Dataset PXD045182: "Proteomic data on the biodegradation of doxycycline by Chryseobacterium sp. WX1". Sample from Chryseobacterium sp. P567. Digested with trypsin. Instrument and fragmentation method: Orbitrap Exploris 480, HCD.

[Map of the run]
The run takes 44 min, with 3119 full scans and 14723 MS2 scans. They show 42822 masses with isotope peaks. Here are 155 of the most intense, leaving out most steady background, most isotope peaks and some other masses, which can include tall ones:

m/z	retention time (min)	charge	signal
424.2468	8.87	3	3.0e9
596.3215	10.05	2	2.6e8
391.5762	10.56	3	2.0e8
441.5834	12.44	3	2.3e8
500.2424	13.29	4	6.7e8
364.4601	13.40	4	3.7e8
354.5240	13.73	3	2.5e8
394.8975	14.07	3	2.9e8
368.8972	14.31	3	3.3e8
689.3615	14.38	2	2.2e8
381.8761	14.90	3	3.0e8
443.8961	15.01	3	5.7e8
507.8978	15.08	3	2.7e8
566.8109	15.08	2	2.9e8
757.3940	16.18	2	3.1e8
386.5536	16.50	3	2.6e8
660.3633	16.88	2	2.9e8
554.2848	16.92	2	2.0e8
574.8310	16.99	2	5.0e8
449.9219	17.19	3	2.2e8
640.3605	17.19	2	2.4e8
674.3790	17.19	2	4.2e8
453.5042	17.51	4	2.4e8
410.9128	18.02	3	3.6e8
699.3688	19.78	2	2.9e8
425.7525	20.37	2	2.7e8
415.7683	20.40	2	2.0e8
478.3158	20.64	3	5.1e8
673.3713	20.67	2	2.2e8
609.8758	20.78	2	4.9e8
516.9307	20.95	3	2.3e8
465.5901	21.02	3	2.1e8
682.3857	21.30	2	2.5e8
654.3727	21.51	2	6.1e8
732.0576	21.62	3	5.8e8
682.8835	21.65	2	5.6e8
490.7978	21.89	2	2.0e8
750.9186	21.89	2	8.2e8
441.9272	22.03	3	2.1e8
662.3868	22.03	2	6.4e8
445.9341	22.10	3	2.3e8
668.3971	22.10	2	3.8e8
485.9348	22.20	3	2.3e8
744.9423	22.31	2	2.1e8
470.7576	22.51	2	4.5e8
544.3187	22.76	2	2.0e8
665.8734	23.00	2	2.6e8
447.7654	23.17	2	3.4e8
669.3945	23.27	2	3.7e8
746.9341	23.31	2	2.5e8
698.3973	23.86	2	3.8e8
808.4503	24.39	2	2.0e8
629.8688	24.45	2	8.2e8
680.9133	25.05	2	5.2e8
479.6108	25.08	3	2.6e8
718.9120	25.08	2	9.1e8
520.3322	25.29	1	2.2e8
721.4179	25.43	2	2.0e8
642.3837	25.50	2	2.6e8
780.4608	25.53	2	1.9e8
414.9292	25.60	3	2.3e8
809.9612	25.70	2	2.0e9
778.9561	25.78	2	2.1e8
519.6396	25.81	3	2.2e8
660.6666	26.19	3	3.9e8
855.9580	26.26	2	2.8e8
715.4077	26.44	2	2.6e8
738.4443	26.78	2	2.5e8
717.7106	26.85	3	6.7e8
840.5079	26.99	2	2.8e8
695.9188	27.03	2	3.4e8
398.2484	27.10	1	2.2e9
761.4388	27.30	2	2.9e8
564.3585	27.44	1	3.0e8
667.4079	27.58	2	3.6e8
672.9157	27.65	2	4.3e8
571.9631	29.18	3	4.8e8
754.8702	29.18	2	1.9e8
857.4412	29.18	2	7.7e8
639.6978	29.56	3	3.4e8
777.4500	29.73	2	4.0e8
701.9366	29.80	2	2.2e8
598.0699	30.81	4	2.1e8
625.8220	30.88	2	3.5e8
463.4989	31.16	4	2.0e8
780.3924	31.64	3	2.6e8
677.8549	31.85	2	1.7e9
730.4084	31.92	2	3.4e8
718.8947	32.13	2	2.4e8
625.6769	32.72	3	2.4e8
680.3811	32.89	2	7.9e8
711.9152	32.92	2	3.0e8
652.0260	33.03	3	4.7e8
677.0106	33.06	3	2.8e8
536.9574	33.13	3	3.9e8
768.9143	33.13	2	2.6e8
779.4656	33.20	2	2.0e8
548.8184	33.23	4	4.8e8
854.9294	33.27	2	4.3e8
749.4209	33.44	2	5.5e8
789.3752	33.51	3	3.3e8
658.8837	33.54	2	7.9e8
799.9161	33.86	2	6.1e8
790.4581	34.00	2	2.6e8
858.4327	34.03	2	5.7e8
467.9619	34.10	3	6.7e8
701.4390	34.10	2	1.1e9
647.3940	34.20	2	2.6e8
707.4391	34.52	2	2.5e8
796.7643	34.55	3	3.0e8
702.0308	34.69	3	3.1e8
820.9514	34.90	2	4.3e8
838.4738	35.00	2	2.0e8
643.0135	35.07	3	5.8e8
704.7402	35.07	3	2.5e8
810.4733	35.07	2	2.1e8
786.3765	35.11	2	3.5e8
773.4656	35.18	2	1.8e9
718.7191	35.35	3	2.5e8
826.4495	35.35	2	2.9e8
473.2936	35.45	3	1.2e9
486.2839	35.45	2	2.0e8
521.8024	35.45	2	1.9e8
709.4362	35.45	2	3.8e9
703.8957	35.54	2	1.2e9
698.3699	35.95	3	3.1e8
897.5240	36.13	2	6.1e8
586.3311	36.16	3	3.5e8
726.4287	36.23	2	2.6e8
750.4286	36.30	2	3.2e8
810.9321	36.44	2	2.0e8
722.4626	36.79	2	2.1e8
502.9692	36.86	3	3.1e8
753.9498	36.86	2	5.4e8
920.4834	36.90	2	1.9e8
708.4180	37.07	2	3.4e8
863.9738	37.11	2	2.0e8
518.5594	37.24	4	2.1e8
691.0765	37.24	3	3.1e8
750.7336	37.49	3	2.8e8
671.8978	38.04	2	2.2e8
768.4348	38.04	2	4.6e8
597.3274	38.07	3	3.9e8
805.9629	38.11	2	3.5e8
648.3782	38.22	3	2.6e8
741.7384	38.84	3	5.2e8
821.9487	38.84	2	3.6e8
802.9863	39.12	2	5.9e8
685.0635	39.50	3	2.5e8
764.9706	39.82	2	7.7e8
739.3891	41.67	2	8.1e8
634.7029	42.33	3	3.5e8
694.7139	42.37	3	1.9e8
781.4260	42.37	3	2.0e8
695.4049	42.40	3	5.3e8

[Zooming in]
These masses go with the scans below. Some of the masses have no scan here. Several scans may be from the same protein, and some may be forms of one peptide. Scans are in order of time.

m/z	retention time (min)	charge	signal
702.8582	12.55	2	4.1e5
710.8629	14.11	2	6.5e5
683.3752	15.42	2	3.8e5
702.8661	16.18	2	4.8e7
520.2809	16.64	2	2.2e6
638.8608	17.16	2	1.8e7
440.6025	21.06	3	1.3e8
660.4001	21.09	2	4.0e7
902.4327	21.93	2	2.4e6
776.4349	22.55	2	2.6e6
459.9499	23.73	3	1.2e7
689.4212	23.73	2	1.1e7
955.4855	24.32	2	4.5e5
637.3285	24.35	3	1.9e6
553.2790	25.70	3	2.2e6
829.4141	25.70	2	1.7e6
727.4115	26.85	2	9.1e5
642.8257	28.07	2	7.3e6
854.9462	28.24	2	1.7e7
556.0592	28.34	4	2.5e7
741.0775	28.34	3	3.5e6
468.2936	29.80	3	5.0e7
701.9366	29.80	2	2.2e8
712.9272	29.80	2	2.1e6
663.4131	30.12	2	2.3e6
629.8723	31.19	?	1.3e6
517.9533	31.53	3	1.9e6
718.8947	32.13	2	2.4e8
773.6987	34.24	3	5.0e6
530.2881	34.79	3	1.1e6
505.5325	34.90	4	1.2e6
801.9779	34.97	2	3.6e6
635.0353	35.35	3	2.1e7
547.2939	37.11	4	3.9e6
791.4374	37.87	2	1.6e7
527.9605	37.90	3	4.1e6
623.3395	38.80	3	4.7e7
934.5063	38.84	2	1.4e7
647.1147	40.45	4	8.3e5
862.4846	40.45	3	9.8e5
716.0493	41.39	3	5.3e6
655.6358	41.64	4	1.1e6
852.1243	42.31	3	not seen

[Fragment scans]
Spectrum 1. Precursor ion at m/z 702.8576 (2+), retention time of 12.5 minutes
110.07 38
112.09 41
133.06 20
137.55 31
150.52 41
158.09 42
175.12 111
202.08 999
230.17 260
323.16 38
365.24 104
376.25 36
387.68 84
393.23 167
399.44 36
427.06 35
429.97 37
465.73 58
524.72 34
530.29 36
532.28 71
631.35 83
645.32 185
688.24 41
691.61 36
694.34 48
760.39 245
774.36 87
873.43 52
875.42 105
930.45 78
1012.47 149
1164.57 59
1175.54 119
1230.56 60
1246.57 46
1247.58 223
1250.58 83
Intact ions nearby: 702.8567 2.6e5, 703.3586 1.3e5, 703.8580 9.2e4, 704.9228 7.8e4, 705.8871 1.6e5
Assignment: [TMT6plex]-YHDEVGVNSR
Confidence: confident
Could also be: nothing close
From: DegT/DnrJ/EryC1/StrS family aminotransferase (EG352_00270, A0AAD0YS62, Chryseobacterium indologenes)
Peak labels: Imm-H = 110.07, Imm-R-NH3 = 112.09, y1-NH3 = 158.09, y1 = 175.12, cleaved tag = 230.17, a1 = 365.24, b1 = 393.23, b6 2+ = 465.73, b2 = 530.29, y5 = 532.28, y6 = 631.35, b3 = 645.32, p-NH3 2+ = 694.34, y7 = 760.39, b4 = 774.36, b5 = 873.43, y8 = 875.42, b6 = 930.45, y9 = 1012.47

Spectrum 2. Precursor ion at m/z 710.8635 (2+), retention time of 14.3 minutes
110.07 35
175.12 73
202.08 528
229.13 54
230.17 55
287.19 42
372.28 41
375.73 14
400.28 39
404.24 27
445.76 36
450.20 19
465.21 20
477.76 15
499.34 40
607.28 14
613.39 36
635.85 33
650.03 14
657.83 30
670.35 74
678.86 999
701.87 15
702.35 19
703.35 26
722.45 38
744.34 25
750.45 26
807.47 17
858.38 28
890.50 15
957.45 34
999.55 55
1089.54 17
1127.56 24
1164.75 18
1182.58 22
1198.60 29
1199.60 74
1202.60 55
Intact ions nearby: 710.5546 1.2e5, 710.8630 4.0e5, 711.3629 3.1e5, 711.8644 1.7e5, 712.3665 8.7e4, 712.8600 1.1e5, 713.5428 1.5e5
Assignment: [TMT6plex]-GIVNHGM[Oxidation]YER
Confidence: confident
Could also be: nothing close
From: DegT/DnrJ/EryC1/StrS family aminotransferase (EG352_00270, A0AAD0YS62, Chryseobacterium indologenes)
Peak labels: Imm-H = 110.07, y1 = 175.12, cleaved tag = 230.17, b1 = 287.19, a2 = 372.28, b5 2+ = 375.73, b2 = 400.28, b6 2+ = 404.24, y3-NH3 = 450.20, b7 2+ = 477.76, b3 = 499.34, y5-CH4SO = 607.28, b4 = 613.39, p-CH4SO 2+ = 678.86, p-NH3 2+ = 702.35, a5 = 722.45, y6-CH4SO = 744.34, b5 = 750.45, b6 = 807.47, y7-CH4SO = 858.38, b7-CH4SO = 890.50, y8-CH4SO = 957.45

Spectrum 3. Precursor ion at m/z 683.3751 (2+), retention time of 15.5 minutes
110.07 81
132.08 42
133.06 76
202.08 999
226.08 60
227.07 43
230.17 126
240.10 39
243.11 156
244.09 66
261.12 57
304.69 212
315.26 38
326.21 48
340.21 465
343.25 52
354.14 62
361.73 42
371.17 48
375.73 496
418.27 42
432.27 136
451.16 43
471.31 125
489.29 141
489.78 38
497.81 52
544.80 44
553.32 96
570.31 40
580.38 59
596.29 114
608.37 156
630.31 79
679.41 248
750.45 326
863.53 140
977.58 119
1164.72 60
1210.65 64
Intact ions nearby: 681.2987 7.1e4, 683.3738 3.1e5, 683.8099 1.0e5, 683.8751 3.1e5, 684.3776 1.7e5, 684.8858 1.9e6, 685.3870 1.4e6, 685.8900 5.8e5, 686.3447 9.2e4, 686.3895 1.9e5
Assignment: [TMT6plex]-LQHAAINQQN
Confidence: confident
Could also be: nothing close
From: Fused isobutyryl-CoA mutase (icmF, A0A1Z3W583, Chryseobacterium indologenes)
Peak labels: Imm-H = 110.07, y1 = 133.06, cleaved tag = 230.17, y2-H2O = 243.11, y2-NH3 = 244.09, y2 = 261.12, a1 = 315.26, b1 = 343.25, y3-H2O = 371.17, b5 2+ = 375.73, b6 2+ = 432.27, b2 = 471.31, b7 2+ = 489.29, b8-NH3 2+ = 544.80, b8 2+ = 553.32, a3 = 580.38, b3 = 608.37, b4 = 679.41, b5 = 750.45, b6 = 863.53, b7 = 977.58

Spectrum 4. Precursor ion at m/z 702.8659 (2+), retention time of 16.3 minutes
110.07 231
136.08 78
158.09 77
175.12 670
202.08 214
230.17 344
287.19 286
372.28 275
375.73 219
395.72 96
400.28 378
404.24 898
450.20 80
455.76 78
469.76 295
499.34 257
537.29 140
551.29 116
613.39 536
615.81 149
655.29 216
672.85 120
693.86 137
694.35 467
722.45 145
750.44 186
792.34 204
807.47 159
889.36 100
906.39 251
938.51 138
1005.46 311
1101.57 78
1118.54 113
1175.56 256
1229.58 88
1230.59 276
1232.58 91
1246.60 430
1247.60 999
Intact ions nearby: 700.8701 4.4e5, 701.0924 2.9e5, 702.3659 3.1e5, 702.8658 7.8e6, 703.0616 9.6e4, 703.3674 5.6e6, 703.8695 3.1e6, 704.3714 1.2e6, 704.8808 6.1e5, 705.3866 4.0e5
Against scan 2, the neutral mass is about 16.00 Da lighter. Shared peaks include scan 2's b2, b3, b4, b5, b5 2+, b6, b6 2+ and y1. Shifted by that mass, divided by the ion's charge: that scan's b7 2+ to 469.76.
Assignment: [TMT6plex]-GIVNHGMYER
Confidence: confident
Could also be: nothing close
From: DegT/DnrJ/EryC1/StrS family aminotransferase (EG352_00270, A0AAD0YS62, Chryseobacterium indologenes)
Peak labels: Imm-H = 110.07, Imm-Y = 136.08, y1-NH3 = 158.09, y1 = 175.12, cleaved tag = 230.17, b1 = 287.19, a2 = 372.28, b5 2+ = 375.73, b6-NH3 2+ = 395.72, b2 = 400.28, b6 2+ = 404.24, y3-NH3 = 450.20, b7 2+ = 469.76, b3 = 499.34, b8 2+ = 551.29, b4 = 613.39, b9 2+ = 615.81, y5 = 655.29, p-H2O 2+ = 693.86, p-NH3 2+ = 694.35, a5 = 722.45, b5 = 750.44, y6 = 792.34, b6 = 807.47, y7-NH3 = 889.36, y7 = 906.39, b7 = 938.51, y8 = 1005.46, b8 = 1101.57, y9 = 1118.54

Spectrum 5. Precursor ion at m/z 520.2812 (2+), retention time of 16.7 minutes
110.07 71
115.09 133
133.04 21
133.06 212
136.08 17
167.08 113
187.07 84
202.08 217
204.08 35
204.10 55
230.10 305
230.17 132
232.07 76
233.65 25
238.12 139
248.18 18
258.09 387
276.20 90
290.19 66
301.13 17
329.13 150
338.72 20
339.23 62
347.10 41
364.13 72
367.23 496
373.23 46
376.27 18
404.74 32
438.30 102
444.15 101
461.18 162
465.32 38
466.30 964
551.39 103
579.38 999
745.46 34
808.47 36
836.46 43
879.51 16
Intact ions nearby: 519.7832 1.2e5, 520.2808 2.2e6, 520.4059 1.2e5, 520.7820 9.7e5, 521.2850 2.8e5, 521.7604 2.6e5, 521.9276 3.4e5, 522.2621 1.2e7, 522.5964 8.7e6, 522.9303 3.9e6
Assignment: [TMT6plex]-HVIPC[Carbamidomethyl]AN
Confidence: confident
Could also be: nothing close
From: DegT/DnrJ/EryC1/StrS family aminotransferase (EG352_00270, A0AAD0YS62, Chryseobacterium indologenes)
Peak labels: Imm-H = 110.07, Imm-C(cam) = 133.04, y1 = 133.06, y2-NH3 = 187.07, C[Carbamidomethyl]A-CO internal = 204.08, y2 = 204.10, PC[Carbamidomethyl]-CO internal = 230.10, cleaved tag = 230.17, C[Carbamidomethyl]A internal = 232.07, PC[Carbamidomethyl] internal = 258.09, PC[Carbamidomethyl]A internal = 329.13, b4 2+ = 338.72, a1 = 339.23, y3-NH3 = 347.10, y3 = 364.13, b1 = 367.23, a2 = 438.30, y4-NH3 = 444.15, y4 = 461.18, b2 = 466.30, a3 = 551.39, b3 = 579.38, a5 = 808.47, b5 = 836.46

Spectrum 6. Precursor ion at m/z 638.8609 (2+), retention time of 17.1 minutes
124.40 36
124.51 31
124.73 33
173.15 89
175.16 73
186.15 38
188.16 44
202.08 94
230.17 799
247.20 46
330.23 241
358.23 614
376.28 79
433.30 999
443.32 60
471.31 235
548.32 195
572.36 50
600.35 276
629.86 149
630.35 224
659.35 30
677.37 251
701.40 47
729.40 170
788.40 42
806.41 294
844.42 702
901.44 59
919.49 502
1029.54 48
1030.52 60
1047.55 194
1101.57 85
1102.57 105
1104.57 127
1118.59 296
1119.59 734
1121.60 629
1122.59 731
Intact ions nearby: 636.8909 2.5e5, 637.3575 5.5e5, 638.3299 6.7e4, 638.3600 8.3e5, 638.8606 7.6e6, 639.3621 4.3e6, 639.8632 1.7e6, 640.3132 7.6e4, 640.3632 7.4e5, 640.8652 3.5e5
Assignment: [TMT6plex]-QLEEDGK[TMT6plex]
Confidence: confident
Could also be: nothing close
From: Crp/Fnr family transcriptional regulator (EU348_08715, A0A411DLK3, Chryseobacterium indologenes)
Peak labels: cleaved tag = 230.17, a1 = 330.23, b1 = 358.23, y1 = 376.28, y2 = 433.30, a2 = 443.32, b2 = 471.31, y3 = 548.32, a3 = 572.36, b3 = 600.35, p-H2O 2+ = 629.86, p-NH3 2+ = 630.35, y4-H2O = 659.35, y4 = 677.37, a4 = 701.40, b4 = 729.40, y5-H2O = 788.40, y5 = 806.41, b5 = 844.42, b6 = 901.44, y6 = 919.49

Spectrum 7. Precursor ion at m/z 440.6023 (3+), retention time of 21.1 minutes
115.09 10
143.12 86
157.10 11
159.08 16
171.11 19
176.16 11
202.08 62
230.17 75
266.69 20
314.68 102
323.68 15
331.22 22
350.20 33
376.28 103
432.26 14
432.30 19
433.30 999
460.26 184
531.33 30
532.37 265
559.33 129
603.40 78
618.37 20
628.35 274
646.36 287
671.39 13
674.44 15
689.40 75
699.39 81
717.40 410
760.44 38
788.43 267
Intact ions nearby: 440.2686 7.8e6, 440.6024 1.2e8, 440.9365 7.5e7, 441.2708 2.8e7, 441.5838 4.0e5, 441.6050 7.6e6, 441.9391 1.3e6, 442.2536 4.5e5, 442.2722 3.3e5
Assignment: [TMT6plex]-TEVSAAVGK[TMT6plex]
Confidence: confident
Could also be: nothing close
From: Large ribosomal subunit protein uL18 (rplR, A0AAD1DW15, Chryseobacterium indologenes)
Peak labels: AV-CO internal = 143.12, VG internal = 157.10, SA internal = 159.08, AV internal = 171.11, cleaved tag = 230.17, y3 2+ = 266.69, b1 = 331.22, y1 = 376.28, a2 = 432.26, y2 = 433.30, b2 = 460.26, a3 = 531.33, y3 = 532.37, b3 = 559.33, y4 = 603.40, a4 = 618.37, b4-H2O = 628.35, b4 = 646.36, y5 = 674.44, a5 = 689.40, b5-H2O = 699.39, b5 = 717.40, a6 = 760.44, b6 = 788.43

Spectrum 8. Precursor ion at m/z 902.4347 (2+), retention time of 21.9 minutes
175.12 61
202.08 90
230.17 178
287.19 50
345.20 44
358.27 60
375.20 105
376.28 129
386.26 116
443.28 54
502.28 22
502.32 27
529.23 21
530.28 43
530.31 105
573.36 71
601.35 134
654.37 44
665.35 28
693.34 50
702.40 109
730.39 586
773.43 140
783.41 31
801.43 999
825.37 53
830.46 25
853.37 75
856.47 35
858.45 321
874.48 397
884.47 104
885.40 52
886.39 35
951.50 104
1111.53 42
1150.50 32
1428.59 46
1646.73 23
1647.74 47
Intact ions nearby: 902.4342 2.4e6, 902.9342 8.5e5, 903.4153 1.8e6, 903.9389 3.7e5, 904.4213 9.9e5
Assignment: [TMT6plex]-DGQYC[Carbamidomethyl]PAEYDK[TMT6plex]
Confidence: fairly confident
Could also be: nothing close
From: T9SS type A sorting domain-containing protein (EU348_20180, A0A411DSR9, Chryseobacterium indologenes)
Peak labels: cleaved tag = 230.17, b1 = 345.20, y1-H2O = 358.27, y1 = 376.28, a3 = 502.28, b3 = 530.28, y3 = 654.37, a4 = 665.35, b4 = 693.34, y4 = 783.41, a5 = 825.37, b5 = 853.37, y6 = 951.50, y7 = 1111.53, b8 = 1150.50, b10 = 1428.59

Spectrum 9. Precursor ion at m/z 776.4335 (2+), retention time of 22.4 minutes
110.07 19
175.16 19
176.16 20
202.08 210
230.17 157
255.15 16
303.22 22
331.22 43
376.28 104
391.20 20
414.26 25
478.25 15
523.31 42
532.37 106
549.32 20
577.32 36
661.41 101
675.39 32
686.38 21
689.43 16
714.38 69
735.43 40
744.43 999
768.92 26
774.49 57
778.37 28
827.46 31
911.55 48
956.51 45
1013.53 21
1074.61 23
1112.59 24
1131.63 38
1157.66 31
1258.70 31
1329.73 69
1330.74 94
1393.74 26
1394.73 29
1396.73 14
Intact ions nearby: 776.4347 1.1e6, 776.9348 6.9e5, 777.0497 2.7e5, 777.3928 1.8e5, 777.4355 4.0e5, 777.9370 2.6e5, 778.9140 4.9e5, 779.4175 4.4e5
Assignment: [TMT6plex]-TM[Oxidation]YHIEGVK[TMT6plex]
Confidence: confident
Could also be: nothing close
From: Fused isobutyryl-CoA mutase (icmF, A0A1Z3W583, Chryseobacterium indologenes)
Peak labels: Imm-H = 110.07, cleaved tag = 230.17, a1 = 303.22, b1 = 331.22, y1 = 376.28, b2-CH4SO = 414.26, b2 = 478.25, y3 = 532.37, b3-CH4SO = 577.32, y4 = 661.41, b4-CH4SO = 714.38, p-CH4SO 2+ = 744.43, y5 = 774.49, b4 = 778.37, b5-CH4SO = 827.46, y6 = 911.55, b6-CH4SO = 956.51, b7-CH4SO = 1013.53, y7 = 1074.61, b8-CH4SO = 1112.59, y8-CH4SO = 1157.66

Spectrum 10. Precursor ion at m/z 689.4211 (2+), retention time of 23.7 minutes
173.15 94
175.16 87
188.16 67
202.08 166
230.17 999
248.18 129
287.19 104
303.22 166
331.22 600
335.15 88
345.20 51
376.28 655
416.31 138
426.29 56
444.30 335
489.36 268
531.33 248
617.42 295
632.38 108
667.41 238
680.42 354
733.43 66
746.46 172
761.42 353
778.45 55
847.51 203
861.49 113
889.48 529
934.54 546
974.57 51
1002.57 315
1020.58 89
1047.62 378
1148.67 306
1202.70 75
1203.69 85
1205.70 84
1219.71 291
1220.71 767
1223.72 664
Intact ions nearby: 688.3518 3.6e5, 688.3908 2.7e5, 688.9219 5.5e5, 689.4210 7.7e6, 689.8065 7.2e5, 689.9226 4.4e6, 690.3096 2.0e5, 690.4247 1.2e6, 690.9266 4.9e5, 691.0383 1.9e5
Assignment: [TMT6plex]-TISTEQIK[TMT6plex]
Confidence: confident
Could also be: nothing close
From: DegT/DnrJ/EryC1/StrS family aminotransferase (EG352_00270, A0AAD0YS62, Chryseobacterium indologenes)
Peak labels: cleaved tag = 230.17, a1 = 303.22, b1 = 331.22, y1 = 376.28, a2 = 416.31, b2-H2O = 426.29, b2 = 444.30, y2 = 489.36, b3 = 531.33, y3 = 617.42, b4 = 632.38, p-H2O 2+ = 680.42, a5 = 733.43, y4 = 746.46, b5 = 761.42, y5 = 847.51, a6 = 861.49, b6 = 889.48, y6 = 934.54, a7 = 974.57, b7 = 1002.57, y7 = 1047.62

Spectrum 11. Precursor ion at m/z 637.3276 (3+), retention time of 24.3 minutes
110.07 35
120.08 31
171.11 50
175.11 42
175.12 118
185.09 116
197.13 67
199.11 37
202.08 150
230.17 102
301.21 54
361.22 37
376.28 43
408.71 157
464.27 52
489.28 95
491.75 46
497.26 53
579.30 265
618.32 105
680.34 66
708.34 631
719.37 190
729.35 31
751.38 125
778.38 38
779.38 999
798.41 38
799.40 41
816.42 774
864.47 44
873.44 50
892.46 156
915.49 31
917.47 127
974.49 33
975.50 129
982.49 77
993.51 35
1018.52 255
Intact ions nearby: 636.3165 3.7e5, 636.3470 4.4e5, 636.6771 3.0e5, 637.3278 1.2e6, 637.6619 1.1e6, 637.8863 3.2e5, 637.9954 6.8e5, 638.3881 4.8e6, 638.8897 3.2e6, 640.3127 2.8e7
Assignment: [TMT6plex]-AYDEAITTPTEQSVR
Confidence: confident
Could also be: nothing close
From: Fused isobutyryl-CoA mutase (icmF, A0A1Z3W583, Chryseobacterium indologenes)
Peak labels: TP-CO internal = 171.11, y1 = 175.12, TP internal = 199.11, cleaved tag = 230.17, b1 = 301.21, y3 = 361.22, y7 2+ = 408.71, b2 = 464.27, y4 = 489.28, b3 = 579.30, y5 = 618.32, a4 = 680.34, b4 = 708.34, y6 = 719.37, a5 = 751.38, b5 = 779.38, y7-H2O = 798.41, y7-NH3 = 799.40, y7 = 816.42, a6 = 864.47, b6 = 892.46, y8 = 917.47, b7-H2O = 975.50, b7 = 993.51, y9 = 1018.52

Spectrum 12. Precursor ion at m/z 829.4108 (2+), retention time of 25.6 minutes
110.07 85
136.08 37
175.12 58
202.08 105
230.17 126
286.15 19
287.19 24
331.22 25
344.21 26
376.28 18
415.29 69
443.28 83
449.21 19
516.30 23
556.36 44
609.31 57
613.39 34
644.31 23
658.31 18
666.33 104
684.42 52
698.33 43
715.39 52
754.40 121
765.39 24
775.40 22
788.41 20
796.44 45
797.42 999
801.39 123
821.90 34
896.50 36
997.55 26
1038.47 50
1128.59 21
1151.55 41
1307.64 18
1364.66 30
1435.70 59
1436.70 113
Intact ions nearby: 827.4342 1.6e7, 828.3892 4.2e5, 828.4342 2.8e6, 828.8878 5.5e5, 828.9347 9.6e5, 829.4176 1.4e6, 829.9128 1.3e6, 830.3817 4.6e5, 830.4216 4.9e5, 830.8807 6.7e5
Assignment: [TMT6plex]-GGVLGAM[Oxidation]ETMYQR
Confidence: fairly confident
Could also be: nothing close
From: Fused isobutyryl-CoA mutase (icmF, A0A1Z3W583, Chryseobacterium indologenes)
Peak labels: Imm-Y = 136.08, y1 = 175.12, cleaved tag = 230.17, y2-NH3 = 286.15, b1 = 287.19, b2 = 344.21, a3 = 415.29, b3 = 443.28, y3-NH3 = 449.21, b4 = 556.36, b5 = 613.39, b6 = 684.42, y5 = 698.33, p-CH4SO 2+ = 797.42, b8-CH4SO = 896.50, b9-CH4SO = 997.55, y9-CH4SO = 1038.47, b10-CH4SO = 1128.59, y10-CH4SO = 1151.55, y12-CH4SO = 1307.64

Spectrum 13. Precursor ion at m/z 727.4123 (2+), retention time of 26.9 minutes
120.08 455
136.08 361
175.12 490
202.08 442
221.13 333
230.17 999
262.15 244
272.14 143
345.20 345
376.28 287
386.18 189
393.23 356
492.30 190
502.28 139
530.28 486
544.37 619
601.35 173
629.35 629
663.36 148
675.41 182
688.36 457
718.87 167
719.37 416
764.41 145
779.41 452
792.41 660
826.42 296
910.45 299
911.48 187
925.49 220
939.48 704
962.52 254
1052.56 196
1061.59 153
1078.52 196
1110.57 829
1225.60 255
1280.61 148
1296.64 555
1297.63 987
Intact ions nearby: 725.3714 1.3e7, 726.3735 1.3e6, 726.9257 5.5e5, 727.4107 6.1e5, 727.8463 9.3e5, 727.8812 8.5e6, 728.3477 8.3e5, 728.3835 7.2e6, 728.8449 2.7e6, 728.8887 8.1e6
Assignment: [TMT6plex]-YVSAEMPAK[TMT6plex]
Confidence: confident
Could also be: nothing close
From: Fused isobutyryl-CoA mutase (icmF, A0A1Z3W583, Chryseobacterium indologenes)
Peak labels: Imm-Y = 136.08, cleaved tag = 230.17, y1 = 376.28, b1 = 393.23, b2 = 492.30, y3 = 544.37, y4 = 675.41, b5 = 779.41, b6 = 910.45, y7 = 962.52, y8 = 1061.59

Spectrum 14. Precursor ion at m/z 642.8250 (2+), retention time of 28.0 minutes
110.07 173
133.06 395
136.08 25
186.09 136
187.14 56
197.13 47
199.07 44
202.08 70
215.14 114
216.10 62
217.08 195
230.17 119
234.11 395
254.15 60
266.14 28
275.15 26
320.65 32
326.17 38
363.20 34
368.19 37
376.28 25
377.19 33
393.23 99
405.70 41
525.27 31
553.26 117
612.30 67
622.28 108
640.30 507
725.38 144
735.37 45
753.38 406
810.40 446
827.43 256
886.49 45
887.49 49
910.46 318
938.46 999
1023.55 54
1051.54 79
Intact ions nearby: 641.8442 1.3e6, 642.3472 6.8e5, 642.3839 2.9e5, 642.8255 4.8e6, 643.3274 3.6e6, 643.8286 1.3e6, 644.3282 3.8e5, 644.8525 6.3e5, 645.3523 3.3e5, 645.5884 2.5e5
Assignment: [TMT6plex]-YC[Carbamidomethyl]SLGQITN
Confidence: confident
Could also be: nothing close
From: Fused isobutyryl-CoA mutase (icmF, A0A1Z3W583, Chryseobacterium indologenes)
Peak labels: y1 = 133.06, Imm-Y = 136.08, GQ internal = 186.09, IT-CO internal = 187.14, IT-H2O internal = 197.13, IT internal = 215.14, y2-H2O = 216.10, y2-NH3 = 217.08, cleaved tag = 230.17, y2 = 234.11, b1 = 393.23, a2 = 525.27, b2 = 553.26, a3 = 612.30, b3-H2O = 622.28, b3 = 640.30, a4 = 725.38, b4-H2O = 735.37, b4 = 753.38, b5 = 810.40, a6 = 910.46, b6 = 938.46, a7 = 1023.55, b7 = 1051.54

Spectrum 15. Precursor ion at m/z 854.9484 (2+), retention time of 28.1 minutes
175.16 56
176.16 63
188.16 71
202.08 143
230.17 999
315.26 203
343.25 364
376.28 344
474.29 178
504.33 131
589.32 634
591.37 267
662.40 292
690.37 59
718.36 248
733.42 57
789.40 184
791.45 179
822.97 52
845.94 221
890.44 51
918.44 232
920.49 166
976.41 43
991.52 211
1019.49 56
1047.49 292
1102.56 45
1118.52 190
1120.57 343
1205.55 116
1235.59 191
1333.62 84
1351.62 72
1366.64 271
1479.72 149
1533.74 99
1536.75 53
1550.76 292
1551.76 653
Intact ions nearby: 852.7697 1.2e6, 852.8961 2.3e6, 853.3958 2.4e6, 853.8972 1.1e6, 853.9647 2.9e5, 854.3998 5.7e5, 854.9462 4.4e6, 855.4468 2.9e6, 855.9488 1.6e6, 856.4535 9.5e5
Assignment: [TMT6plex]-LMDEAEEASQK[TMT6plex]
Confidence: confident
Could also be: nothing close
From: Small ribosomal subunit biogenesis GTPase RsgA (rsgA, A0A411DT44, Chryseobacterium indologenes)
Peak labels: cleaved tag = 230.17, a1 = 315.26, b1 = 343.25, y1 = 376.28, b2 = 474.29, y2 = 504.33, b3 = 589.32, y3 = 591.37, y4 = 662.40, a4 = 690.37, b4 = 718.36, b5 = 789.40, y5 = 791.45, p-H2O 2+ = 845.94, a6 = 890.44, b6 = 918.44, y6 = 920.49, y7 = 991.52, a7 = 1019.49, b7 = 1047.49, y8-H2O = 1102.56, b8 = 1118.52, y8 = 1120.57, b9 = 1205.55, y9 = 1235.59, b10 = 1333.62, y10 = 1366.64

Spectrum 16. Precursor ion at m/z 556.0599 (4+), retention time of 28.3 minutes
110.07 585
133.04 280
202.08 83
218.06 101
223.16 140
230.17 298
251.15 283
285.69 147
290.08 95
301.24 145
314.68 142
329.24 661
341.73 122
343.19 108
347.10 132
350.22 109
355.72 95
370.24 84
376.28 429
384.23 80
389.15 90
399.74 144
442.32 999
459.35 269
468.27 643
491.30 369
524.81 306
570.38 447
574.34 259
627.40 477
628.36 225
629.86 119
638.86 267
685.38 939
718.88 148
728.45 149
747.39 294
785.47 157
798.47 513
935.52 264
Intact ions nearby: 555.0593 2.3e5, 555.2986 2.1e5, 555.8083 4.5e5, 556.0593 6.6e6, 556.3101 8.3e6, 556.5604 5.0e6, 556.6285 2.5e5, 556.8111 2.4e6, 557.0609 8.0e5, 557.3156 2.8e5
Assignment: [TMT6plex]-VIQGTGC[Carbamidomethyl]EVIHLGHDK[TMT6plex]
Confidence: confident
Could also be: nothing close
From: Fused isobutyryl-CoA mutase (icmF, A0A1Z3W583, Chryseobacterium indologenes)
Peak labels: Imm-H = 110.07, Imm-C(cam) = 133.04, GC[Carbamidomethyl] internal = 218.06, IH-CO internal = 223.16, cleaved tag = 230.17, IH internal = 251.15, C[Carbamidomethyl]E internal = 290.08, a1 = 301.24, y3 2+ = 314.68, b1 = 329.24, y4 2+ = 343.19, GC[Carbamidomethyl]E internal = 347.10, VIH internal = 350.22, y1 = 376.28, C[Carbamidomethyl]EV internal = 389.15, y5 2+ = 399.74, b2 = 442.32, y6 2+ = 468.27, y2 = 491.30, y7 2+ = 524.81, b3 = 570.38, y8 2+ = 574.34, b4 = 627.40, y3 = 628.36, y9-H2O 2+ = 629.86, y9 2+ = 638.86, y4 = 685.38, y10 2+ = 718.88, b5 = 728.45, y11 2+ = 747.39, b6 = 785.47, y5 = 798.47, y6 = 935.52

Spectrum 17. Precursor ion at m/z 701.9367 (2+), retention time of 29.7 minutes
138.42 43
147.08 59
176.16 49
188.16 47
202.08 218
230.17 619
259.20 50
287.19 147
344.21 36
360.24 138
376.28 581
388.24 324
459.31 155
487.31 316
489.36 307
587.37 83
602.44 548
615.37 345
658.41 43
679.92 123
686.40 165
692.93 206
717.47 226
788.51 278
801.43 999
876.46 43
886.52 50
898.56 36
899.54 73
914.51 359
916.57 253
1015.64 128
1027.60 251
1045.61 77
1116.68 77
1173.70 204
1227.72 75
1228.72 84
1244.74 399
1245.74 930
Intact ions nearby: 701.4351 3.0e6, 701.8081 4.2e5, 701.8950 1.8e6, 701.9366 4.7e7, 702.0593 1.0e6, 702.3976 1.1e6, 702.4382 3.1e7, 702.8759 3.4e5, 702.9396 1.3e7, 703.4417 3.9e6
Assignment: [TMT6plex]-GTVQADILK[TMT6plex]
Confidence: confident
Could also be: nothing close
From: Fused isobutyryl-CoA mutase (icmF, A0A1Z3W583, Chryseobacterium indologenes)
Peak labels: cleaved tag = 230.17, a1 = 259.20, b1 = 287.19, a2 = 360.24, y1 = 376.28, b2 = 388.24, a3 = 459.31, b3 = 487.31, y2 = 489.36, a4 = 587.37, y3 = 602.44, b4 = 615.37, a5 = 658.41, b5 = 686.40, p-H2O 2+ = 692.93, y4 = 717.47, y5 = 788.51, b6 = 801.43, a7 = 886.52, y6-H2O = 898.56, y6-NH3 = 899.54, b7 = 914.51, y6 = 916.57, y7 = 1015.64, b8 = 1027.60, y8 = 1116.68

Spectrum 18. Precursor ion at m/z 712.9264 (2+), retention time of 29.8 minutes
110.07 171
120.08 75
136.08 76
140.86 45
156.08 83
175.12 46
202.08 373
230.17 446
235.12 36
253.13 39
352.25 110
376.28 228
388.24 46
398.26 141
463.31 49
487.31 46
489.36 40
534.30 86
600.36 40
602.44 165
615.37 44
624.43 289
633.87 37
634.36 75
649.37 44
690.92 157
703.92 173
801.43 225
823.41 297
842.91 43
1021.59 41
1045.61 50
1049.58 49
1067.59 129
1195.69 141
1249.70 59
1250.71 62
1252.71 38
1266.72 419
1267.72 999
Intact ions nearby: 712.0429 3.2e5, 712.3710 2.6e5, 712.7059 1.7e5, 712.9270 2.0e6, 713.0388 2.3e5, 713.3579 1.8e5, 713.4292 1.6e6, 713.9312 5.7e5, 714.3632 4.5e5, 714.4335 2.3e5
Compared with scan 17, the neutral mass is about 21.98 Da heavier. Shared peaks include scan 17's b2, b3, b4, y1, y2 and y3. Moved by the same mass: that scan's b6 to 823.41, b8 to 1049.58.
Assignment: [TMT6plex]-GTVQADILK[TMT6plex] with a sodium ion in place of a proton (+21.982 Da); the site is not settled
Confidence: fairly confident
Could also be: nothing close
From: Fused isobutyryl-CoA mutase (icmF, A0A1Z3W583, Chryseobacterium indologenes)
Peak labels: cleaved tag = 230.17, y1 = 376.28, b2 = 388.24, b3 = 487.31, y2 = 489.36, y3 = 602.44, b4 = 615.37, p-H2O 2+ = 703.92, b6 = 823.41, a8 = 1021.59, b8 = 1049.58

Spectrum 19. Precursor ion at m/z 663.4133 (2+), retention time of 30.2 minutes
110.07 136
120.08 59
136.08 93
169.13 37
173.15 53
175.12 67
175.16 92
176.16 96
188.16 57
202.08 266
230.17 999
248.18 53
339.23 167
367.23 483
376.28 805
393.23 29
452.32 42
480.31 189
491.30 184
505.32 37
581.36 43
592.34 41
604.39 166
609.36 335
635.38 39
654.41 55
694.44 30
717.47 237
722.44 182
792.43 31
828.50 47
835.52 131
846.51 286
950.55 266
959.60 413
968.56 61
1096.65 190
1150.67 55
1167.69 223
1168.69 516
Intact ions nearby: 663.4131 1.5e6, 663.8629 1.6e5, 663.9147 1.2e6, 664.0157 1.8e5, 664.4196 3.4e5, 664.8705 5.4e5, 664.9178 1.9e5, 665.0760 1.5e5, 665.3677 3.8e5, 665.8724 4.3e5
Assignment: [TMT6plex]-HLELLDK[TMT6plex]
Confidence: confident
Could also be: nothing close
From: ABC transporter ATP-binding protein (EU348_01355, A0A411DHP8, Chryseobacterium indologenes)
Peak labels: Imm-H = 110.07, cleaved tag = 230.17, a1 = 339.23, b1 = 367.23, y1 = 376.28, a2 = 452.32, b2 = 480.31, y2 = 491.30, a3 = 581.36, y3 = 604.39, b3 = 609.36, p-H2O 2+ = 654.41, a4 = 694.44, y4 = 717.47, b4 = 722.44, y5-H2O = 828.50, b5 = 835.52, y5 = 846.51, b6 = 950.55, y6 = 959.60

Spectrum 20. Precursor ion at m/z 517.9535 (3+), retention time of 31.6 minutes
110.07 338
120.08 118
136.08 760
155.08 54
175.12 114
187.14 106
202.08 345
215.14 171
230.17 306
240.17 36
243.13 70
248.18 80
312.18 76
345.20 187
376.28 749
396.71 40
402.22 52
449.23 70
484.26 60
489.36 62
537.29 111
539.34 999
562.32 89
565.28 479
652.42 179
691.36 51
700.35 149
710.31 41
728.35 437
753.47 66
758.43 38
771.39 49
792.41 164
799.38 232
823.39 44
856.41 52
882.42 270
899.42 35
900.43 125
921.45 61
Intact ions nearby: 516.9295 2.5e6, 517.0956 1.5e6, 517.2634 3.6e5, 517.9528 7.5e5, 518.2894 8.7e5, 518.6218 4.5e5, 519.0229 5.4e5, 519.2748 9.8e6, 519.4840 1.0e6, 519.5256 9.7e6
Assignment: [TMT6plex]-N[Deamidated]GYYATLYK[TMT6plex]
Confidence: confident
Could also be: nothing close
From: ABC transporter ATP-binding protein (EU348_01355, A0A411DHP8, Chryseobacterium indologenes)
Peak labels: Imm-Y = 136.08, TL-CO internal = 187.14, TL internal = 215.14, cleaved tag = 230.17, b1 = 345.20, y1 = 376.28, b2 = 402.22, a3 = 537.29, y2 = 539.34, b3 = 565.28, y3 = 652.42, a4 = 700.35, b4 = 728.35, y4 = 753.47, a5 = 771.39, b5 = 799.38, b6-H2O = 882.42, b6 = 900.43

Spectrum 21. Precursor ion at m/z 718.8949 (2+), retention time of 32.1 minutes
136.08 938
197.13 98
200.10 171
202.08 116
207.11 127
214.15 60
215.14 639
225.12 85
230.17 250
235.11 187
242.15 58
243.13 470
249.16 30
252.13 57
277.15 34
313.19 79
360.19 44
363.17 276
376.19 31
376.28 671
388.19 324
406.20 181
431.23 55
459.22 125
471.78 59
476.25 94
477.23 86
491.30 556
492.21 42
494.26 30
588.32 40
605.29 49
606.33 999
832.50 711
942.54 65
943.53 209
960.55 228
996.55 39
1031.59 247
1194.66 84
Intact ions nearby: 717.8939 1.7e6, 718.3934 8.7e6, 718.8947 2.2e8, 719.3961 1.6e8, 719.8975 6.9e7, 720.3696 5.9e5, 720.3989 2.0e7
Assignment: EIYAQLIDDK[TMT6plex]
Confidence: confident
Could also be: nothing close
From: Large ribosomal subunit protein uL18 (rplR, A0AAD1DW15, Chryseobacterium indologenes)
Peak labels: Imm-Y = 136.08, AQ internal = 200.10, YA-CO internal = 207.11, QL-CO internal = 214.15, a2 = 215.14, b2-H2O = 225.12, cleaved tag = 230.17, YA internal = 235.11, QL internal = 242.15, b2 = 243.13, IY-CO internal = 249.16, IY internal = 277.15, AQL internal = 313.19, YAQ internal = 363.17, y1 = 376.28, b3-H2O = 388.19, b3 = 406.20, b4-H2O = 459.22, y6-H2O 2+ = 471.78, IYAQ internal = 476.25, b4 = 477.23, y2 = 491.30, y3-H2O = 588.32, b5 = 605.29, y3 = 606.33, y5 = 832.50, y6-H2O = 942.54, y6-NH3 = 943.53, y6 = 960.55, y7 = 1031.59, y8 = 1194.66

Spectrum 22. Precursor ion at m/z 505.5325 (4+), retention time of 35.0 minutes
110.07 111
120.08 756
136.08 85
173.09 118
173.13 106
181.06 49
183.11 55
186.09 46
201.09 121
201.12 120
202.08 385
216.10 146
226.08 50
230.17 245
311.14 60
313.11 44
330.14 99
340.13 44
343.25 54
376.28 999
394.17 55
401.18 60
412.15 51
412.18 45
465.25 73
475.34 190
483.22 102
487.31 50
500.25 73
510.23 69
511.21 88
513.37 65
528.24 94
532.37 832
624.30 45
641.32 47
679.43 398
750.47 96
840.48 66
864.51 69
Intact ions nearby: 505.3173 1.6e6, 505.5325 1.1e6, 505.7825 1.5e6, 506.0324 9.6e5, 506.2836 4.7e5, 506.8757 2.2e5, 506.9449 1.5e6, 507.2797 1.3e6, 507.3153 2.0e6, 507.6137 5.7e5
Assignment: AEGNGVIVTVSQNAFGVK[TMT6plex]
Confidence: confident
Could also be: nothing close
From: Electron transfer flavoprotein subunit alpha/FixB family protein (EG352_04240, A0A1Z3W113, Chryseobacterium indologenes)
Peak labels: Imm-F = 120.08, a2 = 173.09, VT-CO internal = 173.13, VT-H2O internal = 183.11, NA internal = 186.09, b2 = 201.09, VT internal = 201.12, SQ internal = 216.10, cleaved tag = 230.17, SQN internal = 330.14, y1 = 376.28, SQNA internal = 401.18, b5-NH3 = 412.15, y2 = 475.34, a6 = 500.25, b6-H2O = 510.23, b6-NH3 = 511.21, b6 = 528.24, y3 = 532.37, b7-NH3 = 624.30, b7 = 641.32, y4 = 679.43, y5 = 750.47, y6 = 864.51

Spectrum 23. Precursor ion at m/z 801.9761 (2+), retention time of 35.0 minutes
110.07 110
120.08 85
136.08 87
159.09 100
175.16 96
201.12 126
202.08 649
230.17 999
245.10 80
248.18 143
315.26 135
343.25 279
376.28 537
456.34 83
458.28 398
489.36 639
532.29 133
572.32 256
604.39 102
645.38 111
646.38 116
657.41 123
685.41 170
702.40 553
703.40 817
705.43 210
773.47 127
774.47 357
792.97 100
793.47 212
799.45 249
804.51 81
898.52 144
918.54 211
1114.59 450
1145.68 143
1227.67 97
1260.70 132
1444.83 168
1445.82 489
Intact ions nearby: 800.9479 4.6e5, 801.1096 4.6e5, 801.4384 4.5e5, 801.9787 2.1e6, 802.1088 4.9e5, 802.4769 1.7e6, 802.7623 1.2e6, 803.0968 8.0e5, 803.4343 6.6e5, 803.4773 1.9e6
Assignment: [TMT6plex]-LN[Deamidated]NINVTDIK[TMT6plex]
Confidence: confident
Could also be: nothing close
From: Xylanase (EU348_21555, A0A411DTA3, Chryseobacterium indologenes)
Peak labels: VT internal = 201.12, cleaved tag = 230.17, a1 = 315.26, b1 = 343.25, y1 = 376.28, b2 = 458.28, y2 = 489.36, b3 = 572.32, y3 = 604.39, a4 = 657.41, b4 = 685.41, y4 = 705.43, p-H2O 2+ = 792.97, p-NH3 2+ = 793.47, b5 = 799.45, y5 = 804.51, b6 = 898.52, y6 = 918.54, b8 = 1114.59, y8 = 1145.68, b9 = 1227.67, y9 = 1260.70

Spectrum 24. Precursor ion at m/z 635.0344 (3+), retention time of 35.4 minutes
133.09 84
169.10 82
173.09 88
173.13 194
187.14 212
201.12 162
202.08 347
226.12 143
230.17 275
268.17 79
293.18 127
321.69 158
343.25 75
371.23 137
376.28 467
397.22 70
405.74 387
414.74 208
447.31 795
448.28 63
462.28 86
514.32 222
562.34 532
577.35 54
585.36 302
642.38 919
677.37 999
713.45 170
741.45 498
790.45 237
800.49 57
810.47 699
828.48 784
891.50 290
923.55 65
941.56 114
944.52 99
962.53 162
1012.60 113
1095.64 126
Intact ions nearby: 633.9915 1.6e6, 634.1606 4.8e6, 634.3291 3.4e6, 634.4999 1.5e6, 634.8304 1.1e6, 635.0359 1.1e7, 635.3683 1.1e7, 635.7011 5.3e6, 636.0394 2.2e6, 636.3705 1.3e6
Assignment: [TMT6plex]-IGNAGVSIATLDDAK[TMT6plex]
Confidence: confident
Could also be: nothing close
From: Fused isobutyryl-CoA mutase (icmF, A0A1Z3W583, Chryseobacterium indologenes)
Peak labels: AT internal = 173.09, SI-CO internal = 173.13, SI internal = 201.12, cleaved tag = 230.17, b1 = 343.25, VSIA internal = 371.23, y1 = 376.28, y2 = 447.31, b3 = 514.32, y3 = 562.34, b4 = 585.36, b5 = 642.38, y4 = 677.37, a6 = 713.45, b6 = 741.45, y5 = 790.45, a7 = 800.49, b7-H2O = 810.47, b7 = 828.48, y6 = 891.50, b8-H2O = 923.55, b8 = 941.56, y7-H2O = 944.52, y7 = 962.53, b9 = 1012.60, b10-H2O = 1095.64

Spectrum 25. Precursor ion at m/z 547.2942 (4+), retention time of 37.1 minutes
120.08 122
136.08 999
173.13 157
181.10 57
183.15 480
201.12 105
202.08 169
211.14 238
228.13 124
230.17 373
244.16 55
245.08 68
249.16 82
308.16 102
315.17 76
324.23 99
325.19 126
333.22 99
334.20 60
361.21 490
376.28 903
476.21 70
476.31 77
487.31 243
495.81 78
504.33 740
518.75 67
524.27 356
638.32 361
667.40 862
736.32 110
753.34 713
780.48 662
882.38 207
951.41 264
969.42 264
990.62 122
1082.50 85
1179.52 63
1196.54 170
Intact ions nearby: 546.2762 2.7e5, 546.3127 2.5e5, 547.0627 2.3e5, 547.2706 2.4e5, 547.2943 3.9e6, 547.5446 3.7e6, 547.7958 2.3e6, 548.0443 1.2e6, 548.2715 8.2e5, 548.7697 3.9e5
Assignment: [TMT6plex]-MYNDESLNPILYQK[TMT6plex]
Confidence: confident
Could also be: nothing close
From: DUF4254 domain-containing protein (EU348_19860, A0A411DSK4, Chryseobacterium indologenes)
Peak labels: Imm-Y = 136.08, SL-CO internal = 173.13, PI-CO internal = 183.15, SL internal = 201.12, PI internal = 211.14, LN internal = 228.13, cleaved tag = 230.17, y2-NH3 2+ = 244.16, DE internal = 245.08, SLN internal = 315.17, PIL internal = 324.23, LNP internal = 325.19, a1 = 333.22, y3 2+ = 334.20, b1 = 361.21, y1 = 376.28, y2-NH3 = 487.31, y6 2+ = 495.81, y2 = 504.33, b2 = 524.27, b3 = 638.32, y3 = 667.40, b4-NH3 = 736.32, b4 = 753.34, y4 = 780.48, b5 = 882.38, b6-H2O = 951.41, b6 = 969.42, y6 = 990.62, b7 = 1082.50, b8-NH3 = 1179.52, b8 = 1196.54

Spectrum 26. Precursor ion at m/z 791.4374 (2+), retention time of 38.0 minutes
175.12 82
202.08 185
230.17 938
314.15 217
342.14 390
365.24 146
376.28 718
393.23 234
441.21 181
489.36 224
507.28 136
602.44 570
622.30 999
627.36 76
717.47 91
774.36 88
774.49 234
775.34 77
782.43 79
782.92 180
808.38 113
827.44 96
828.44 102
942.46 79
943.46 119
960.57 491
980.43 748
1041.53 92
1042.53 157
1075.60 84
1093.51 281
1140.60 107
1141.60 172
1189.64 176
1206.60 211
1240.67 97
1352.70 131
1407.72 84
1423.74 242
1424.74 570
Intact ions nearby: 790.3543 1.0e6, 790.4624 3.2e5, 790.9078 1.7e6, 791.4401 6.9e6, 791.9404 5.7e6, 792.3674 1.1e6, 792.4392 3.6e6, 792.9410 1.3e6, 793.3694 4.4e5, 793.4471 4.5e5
Assignment: [TMT6plex]-YNDWGDLIK[TMT6plex]
Confidence: confident
Could also be: nothing close
From: Fused isobutyryl-CoA mutase (icmF, A0A1Z3W583, Chryseobacterium indologenes)
Peak labels: cleaved tag = 230.17, a1 = 365.24, y1 = 376.28, b1 = 393.23, y2 = 489.36, b2 = 507.28, y3 = 602.44, b3 = 622.30, y4 = 717.47, y5 = 774.49, p-H2O 2+ = 782.43, p-NH3 2+ = 782.92, b4 = 808.38, y6 = 960.57, b6 = 980.43, y7 = 1075.60, b7 = 1093.51, y8 = 1189.64, b8 = 1206.60

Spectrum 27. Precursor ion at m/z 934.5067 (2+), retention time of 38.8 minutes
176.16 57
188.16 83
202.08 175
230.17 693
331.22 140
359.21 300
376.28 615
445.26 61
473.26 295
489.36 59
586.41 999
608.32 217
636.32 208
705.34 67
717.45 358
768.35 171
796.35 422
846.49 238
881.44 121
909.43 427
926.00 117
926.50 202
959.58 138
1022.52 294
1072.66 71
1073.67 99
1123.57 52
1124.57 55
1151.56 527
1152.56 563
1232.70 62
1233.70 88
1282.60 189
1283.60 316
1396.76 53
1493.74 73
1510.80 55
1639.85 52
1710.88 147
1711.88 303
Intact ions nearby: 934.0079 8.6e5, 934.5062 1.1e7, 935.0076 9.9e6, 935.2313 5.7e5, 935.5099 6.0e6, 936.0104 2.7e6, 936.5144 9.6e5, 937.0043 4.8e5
Assignment: [TMT6plex]-ENYC[Carbamidomethyl]LIEMPIK[TMT6plex]
Confidence: confident
Could also be: nothing close
From: PaaI family thioesterase (EG352_17985, A0A3G5YWF3, Chryseobacterium indologenes)
Peak labels: cleaved tag = 230.17, a1 = 331.22, b1 = 359.21, y1 = 376.28, a2 = 445.26, b2 = 473.26, y2 = 489.36, y3 = 586.41, a3 = 608.32, b3 = 636.32, y4 = 717.45, a4 = 768.35, b4 = 796.35, y5 = 846.49, a5 = 881.44, b5 = 909.43, p-NH3 2+ = 926.00, p-NH3 2+ 13C = 926.50, y6 = 959.58, b6 = 1022.52, y7 = 1072.66, a7 = 1123.57, a7 13C = 1124.57, b7 = 1151.56, b7 13C = 1152.56, y8 = 1232.70, y8 13C = 1233.70, b8 = 1282.60

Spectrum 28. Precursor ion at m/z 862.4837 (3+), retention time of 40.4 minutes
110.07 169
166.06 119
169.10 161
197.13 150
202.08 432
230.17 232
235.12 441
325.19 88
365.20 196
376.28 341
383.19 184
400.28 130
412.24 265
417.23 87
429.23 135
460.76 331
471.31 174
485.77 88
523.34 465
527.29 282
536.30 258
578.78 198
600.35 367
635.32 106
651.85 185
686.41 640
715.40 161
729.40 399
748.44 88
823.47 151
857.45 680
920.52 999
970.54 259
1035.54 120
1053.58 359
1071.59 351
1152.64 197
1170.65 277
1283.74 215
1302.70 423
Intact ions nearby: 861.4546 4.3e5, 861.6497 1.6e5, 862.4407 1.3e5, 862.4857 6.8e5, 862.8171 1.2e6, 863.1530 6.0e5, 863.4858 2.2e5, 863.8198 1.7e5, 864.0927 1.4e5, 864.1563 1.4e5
Assignment: [TMT6plex]-GIAEEQLTVIPAVDPHYFK[TMT6plex]
Confidence: confident
Could also be: nothing close
From: histidine kinase (EU348_21000, A0A411DT11, Chryseobacterium indologenes)
Peak labels: Imm-H = 110.07, PA internal = 169.10, cleaved tag = 230.17, PH internal = 235.12, y1 = 376.28, PAVD internal = 383.19, b2 = 400.28, y4 2+ = 412.24, y5 2+ = 460.76, b3 = 471.31, y2 = 523.34, b4 = 600.35, y9 2+ = 651.85, y3 = 686.41, b5 = 729.40, y4 = 823.47, b6 = 857.45, y5 = 920.52, b7 = 970.54, y6 = 1035.54, b8-H2O = 1053.58, b8 = 1071.59, b9-H2O = 1152.64, b9 = 1170.65, b10 = 1283.74, y9 = 1302.70

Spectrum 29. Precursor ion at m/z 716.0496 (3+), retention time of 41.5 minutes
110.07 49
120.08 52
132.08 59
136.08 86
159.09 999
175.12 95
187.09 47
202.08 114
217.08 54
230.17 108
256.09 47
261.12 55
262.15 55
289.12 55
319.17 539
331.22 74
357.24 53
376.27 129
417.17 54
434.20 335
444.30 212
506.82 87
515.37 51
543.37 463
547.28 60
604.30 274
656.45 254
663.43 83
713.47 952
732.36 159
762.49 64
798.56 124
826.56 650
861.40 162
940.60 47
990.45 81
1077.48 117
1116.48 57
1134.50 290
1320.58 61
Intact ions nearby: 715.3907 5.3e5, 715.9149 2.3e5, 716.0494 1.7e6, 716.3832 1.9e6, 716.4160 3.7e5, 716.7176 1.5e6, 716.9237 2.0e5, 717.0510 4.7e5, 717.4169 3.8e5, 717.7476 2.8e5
Assignment: [TMT6plex]-TIVIGLWGSEEQGLN[Deamidated]GSR
Confidence: confident
Could also be: nothing close
From: Carboxypeptidase Q (EU348_01100, A0A411DHJ9, Chryseobacterium indologenes)
Peak labels: Imm-W = 159.09, y1 = 175.12, SE internal = 217.08, cleaved tag = 230.17, y2 = 262.15, y3 = 319.17, b1 = 331.22, y4-NH3 = 417.17, y4 = 434.20, b2 = 444.30, a3 = 515.37, b3 = 543.37, y5 = 547.28, y6 = 604.30, b4 = 656.45, b5 = 713.47, y7 = 732.36, a6 = 798.56, b6 = 826.56, y8 = 861.40, y9 = 990.45, y10 = 1077.48, y11-H2O = 1116.48, y11 = 1134.50, y12 = 1320.58

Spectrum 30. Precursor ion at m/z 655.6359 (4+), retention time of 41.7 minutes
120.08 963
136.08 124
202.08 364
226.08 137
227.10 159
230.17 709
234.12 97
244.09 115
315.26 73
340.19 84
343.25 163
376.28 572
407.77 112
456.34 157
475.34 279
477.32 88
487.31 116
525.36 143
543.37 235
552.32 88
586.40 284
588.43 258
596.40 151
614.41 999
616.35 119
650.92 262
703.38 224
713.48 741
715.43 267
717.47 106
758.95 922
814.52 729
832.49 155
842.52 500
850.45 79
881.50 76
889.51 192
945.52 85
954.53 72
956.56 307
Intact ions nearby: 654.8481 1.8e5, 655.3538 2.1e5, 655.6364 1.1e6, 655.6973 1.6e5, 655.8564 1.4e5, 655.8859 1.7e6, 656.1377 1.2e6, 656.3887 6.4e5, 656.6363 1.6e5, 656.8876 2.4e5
Assignment: [TMT6plex]-IISAVENFSEEK[TMT6plex]PELVK[TMT6plex]
Confidence: confident
Could also be: nothing close
From: a variant or close relative of Fused isobutyryl-CoA mutase (icmF, A0A1Z3W583, Chryseobacterium indologenes)
Peak labels: Imm-F = 120.08, EN-H2O internal = 226.08, PE internal = 227.10, cleaved tag = 230.17, EN internal = 244.09, a1 = 315.26, PEL internal = 340.19, b1 = 343.25, y1 = 376.28, y5 2+ = 407.77, b2 = 456.34, y2 = 475.34, EK[TMT6plex] internal = 487.31, b3-H2O = 525.36, b3 = 543.37, y6 2+ = 586.40, y3 = 588.43, b4-H2O = 596.40, b4 = 614.41, EEK[TMT6plex] internal = 616.35, y7 2+ = 650.92, SEEK[TMT6plex] internal = 703.38, b5 = 713.48, y8 2+ = 715.43, y4 = 717.47, y9 2+ = 758.95, y5 = 814.52, y10 2+ = 832.49, b6 = 842.52, y11 2+ = 889.51, y12-NH3 2+ = 945.52, b7 = 956.56

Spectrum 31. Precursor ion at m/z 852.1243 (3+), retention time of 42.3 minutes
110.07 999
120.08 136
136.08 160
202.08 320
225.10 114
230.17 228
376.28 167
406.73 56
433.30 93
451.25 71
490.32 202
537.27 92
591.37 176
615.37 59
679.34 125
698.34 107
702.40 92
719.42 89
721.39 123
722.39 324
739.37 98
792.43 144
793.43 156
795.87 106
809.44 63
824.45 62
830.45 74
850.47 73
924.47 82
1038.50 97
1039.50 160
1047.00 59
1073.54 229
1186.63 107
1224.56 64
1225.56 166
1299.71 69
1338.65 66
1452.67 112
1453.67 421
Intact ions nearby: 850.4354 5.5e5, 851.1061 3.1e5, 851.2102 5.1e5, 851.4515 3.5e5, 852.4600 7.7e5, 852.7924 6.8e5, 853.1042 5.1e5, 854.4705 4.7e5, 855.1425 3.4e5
Assignment: [TMT6plex]-SINASQAGDIILYEMQTGGK[TMT6plex]
Confidence: confident
Could also be: nothing close
From: T9SS type A sorting domain-containing protein (EU348_20180, A0A411DSR9, Chryseobacterium indologenes)
Peak labels: Imm-Y = 136.08, cleaved tag = 230.17, y1 = 376.28, y2 = 433.30, y3 = 490.32, y4 = 591.37, b4 = 615.37, b5 = 702.40, y5 = 719.42, b6 = 830.45, y6 = 850.47, b9 = 1073.54, b10 = 1186.63, b11 = 1299.71

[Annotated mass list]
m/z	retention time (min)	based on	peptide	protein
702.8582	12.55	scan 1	[TMT6plex]-YHDEVGVNSR	DegT/DnrJ/EryC1/StrS family aminotransferase (A0AAD0YS62)
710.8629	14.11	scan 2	[TMT6plex]-GIVNHGM[Oxidation]YER	DegT/DnrJ/EryC1/StrS family aminotransferase (A0AAD0YS62)
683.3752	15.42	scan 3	[TMT6plex]-LQHAAINQQN	icmF
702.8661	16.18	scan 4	[TMT6plex]-GIVNHGMYER	DegT/DnrJ/EryC1/StrS family aminotransferase (A0AAD0YS62)
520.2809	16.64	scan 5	[TMT6plex]-HVIPC[Carbamidomethyl]AN	DegT/DnrJ/EryC1/StrS family aminotransferase (A0AAD0YS62)
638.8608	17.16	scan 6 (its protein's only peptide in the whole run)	[TMT6plex]-QLEEDGK[TMT6plex]	Crp/Fnr family transcriptional regulator (A0A411DLK3) (rests on one peptide)
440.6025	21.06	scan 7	[TMT6plex]-TEVSAAVGK[TMT6plex]	rplR
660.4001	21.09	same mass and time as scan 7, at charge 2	[TMT6plex]-TEVSAAVGK[TMT6plex]	rplR
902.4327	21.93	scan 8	[TMT6plex]-DGQYC[Carbamidomethyl]PAEYDK[TMT6plex]	T9SS type A sorting domain-containing protein (A0A411DSR9)
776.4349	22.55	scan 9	[TMT6plex]-TM[Oxidation]YHIEGVK[TMT6plex]	icmF
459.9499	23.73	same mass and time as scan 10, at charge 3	[TMT6plex]-TISTEQIK[TMT6plex]	DegT/DnrJ/EryC1/StrS family aminotransferase (A0AAD0YS62)
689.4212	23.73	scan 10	[TMT6plex]-TISTEQIK[TMT6plex]	DegT/DnrJ/EryC1/StrS family aminotransferase (A0AAD0YS62)
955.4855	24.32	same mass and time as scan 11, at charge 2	[TMT6plex]-AYDEAITTPTEQSVR	icmF
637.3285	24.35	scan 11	[TMT6plex]-AYDEAITTPTEQSVR	icmF
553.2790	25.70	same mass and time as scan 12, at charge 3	[TMT6plex]-GGVLGAM[Oxidation]ETMYQR	icmF
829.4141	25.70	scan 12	[TMT6plex]-GGVLGAM[Oxidation]ETMYQR	icmF
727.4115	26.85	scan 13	[TMT6plex]-YVSAEMPAK[TMT6plex]	icmF
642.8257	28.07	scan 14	[TMT6plex]-YC[Carbamidomethyl]SLGQITN	icmF
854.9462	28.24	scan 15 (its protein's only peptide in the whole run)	[TMT6plex]-LMDEAEEASQK[TMT6plex]	rsgA (rests on one peptide)
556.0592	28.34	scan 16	[TMT6plex]-VIQGTGC[Carbamidomethyl]EVIHLGHDK[TMT6plex]	icmF
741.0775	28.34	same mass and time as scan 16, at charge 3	[TMT6plex]-VIQGTGC[Carbamidomethyl]EVIHLGHDK[TMT6plex]	icmF
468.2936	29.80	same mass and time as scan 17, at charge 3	[TMT6plex]-GTVQADILK[TMT6plex]	icmF
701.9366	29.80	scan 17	[TMT6plex]-GTVQADILK[TMT6plex]	icmF
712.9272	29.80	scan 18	[TMT6plex]-GTVQADILK[TMT6plex], carrying a sodium ion in place of a proton (+21.982 Da) at an undetermined site	icmF
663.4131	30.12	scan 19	[TMT6plex]-HLELLDK[TMT6plex]	ABC transporter ATP-binding protein (A0A411DHP8)
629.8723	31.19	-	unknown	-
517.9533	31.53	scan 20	[TMT6plex]-N[Deamidated]GYYATLYK[TMT6plex]	ABC transporter ATP-binding protein (A0A411DHP8)
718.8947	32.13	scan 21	EIYAQLIDDK[TMT6plex]	rplR
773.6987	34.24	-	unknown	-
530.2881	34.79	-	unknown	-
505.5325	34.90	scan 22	AEGNGVIVTVSQNAFGVK[TMT6plex]	Electron transfer flavoprotein subunit alpha/FixB family protein (A0A1Z3W113)
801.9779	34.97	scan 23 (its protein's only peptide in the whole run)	[TMT6plex]-LN[Deamidated]NINVTDIK[TMT6plex]	Xylanase (A0A411DTA3) (rests on one peptide)
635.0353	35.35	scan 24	[TMT6plex]-IGNAGVSIATLDDAK[TMT6plex]	icmF
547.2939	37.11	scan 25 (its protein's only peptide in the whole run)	[TMT6plex]-MYNDESLNPILYQK[TMT6plex]	DUF4254 domain-containing protein (A0A411DSK4) (rests on one peptide)
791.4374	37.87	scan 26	[TMT6plex]-YNDWGDLIK[TMT6plex]	icmF
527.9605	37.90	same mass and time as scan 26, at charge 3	[TMT6plex]-YNDWGDLIK[TMT6plex]	icmF
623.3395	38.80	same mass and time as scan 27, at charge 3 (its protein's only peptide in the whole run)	[TMT6plex]-ENYC[Carbamidomethyl]LIEMPIK[TMT6plex]	PaaI family thioesterase (A0A3G5YWF3) (rests on one peptide)
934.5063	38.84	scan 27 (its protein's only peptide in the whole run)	[TMT6plex]-ENYC[Carbamidomethyl]LIEMPIK[TMT6plex]	PaaI family thioesterase (A0A3G5YWF3) (rests on one peptide)
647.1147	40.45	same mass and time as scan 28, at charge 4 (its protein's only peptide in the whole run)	[TMT6plex]-GIAEEQLTVIPAVDPHYFK[TMT6plex]	histidine kinase (A0A411DT11) (rests on one peptide)
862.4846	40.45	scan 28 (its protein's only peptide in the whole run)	[TMT6plex]-GIAEEQLTVIPAVDPHYFK[TMT6plex]	histidine kinase (A0A411DT11) (rests on one peptide)
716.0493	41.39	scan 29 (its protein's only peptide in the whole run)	[TMT6plex]-TIVIGLWGSEEQGLN[Deamidated]GSR	Carboxypeptidase Q (A0A411DHJ9) (rests on one peptide)
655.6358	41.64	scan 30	[TMT6plex]-IISAVENFSEEK[TMT6plex]PELVK[TMT6plex]	a variant or close relative of icmF
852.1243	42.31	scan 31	[TMT6plex]-SINASQAGDIILYEMQTGGK[TMT6plex]	T9SS type A sorting domain-containing protein (A0A411DSR9)

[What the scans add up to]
- Scans 1, 2, 4, 5 and 10: 4 peptides of DegT/DnrJ/EryC1/StrS family aminotransferase (EG352_00270, A0AAD0YS62, Chryseobacterium indologenes). These scans cover residues 54-60, 112-119, 216-225 and 227-236 of its 374 residues.
- Scans 3, 9, 11, 12, 13, 14, 16, 17, 18, 24, 26 and 30: 11 peptides of Fused isobutyryl-CoA mutase (icmF, A0A1Z3W583, Chryseobacterium indologenes) or of its close relatives.
- Scans 7 and 21: 2 peptides of Large ribosomal subunit protein uL18 (rplR, A0AAD1DW15, Chryseobacterium indologenes). These scans cover residues 37-46 and 68-76 of its 117 residues.
- Scans 8 and 31: 2 peptides of T9SS type A sorting domain-containing protein (EU348_20180, A0A411DSR9, Chryseobacterium indologenes). These scans cover residues 269-299 of its 552 residues.
- Scans 19 and 20: 2 peptides of ABC transporter ATP-binding protein (EU348_01355, A0A411DHP8, Chryseobacterium indologenes). These scans cover residues 555-570 of its 585 residues.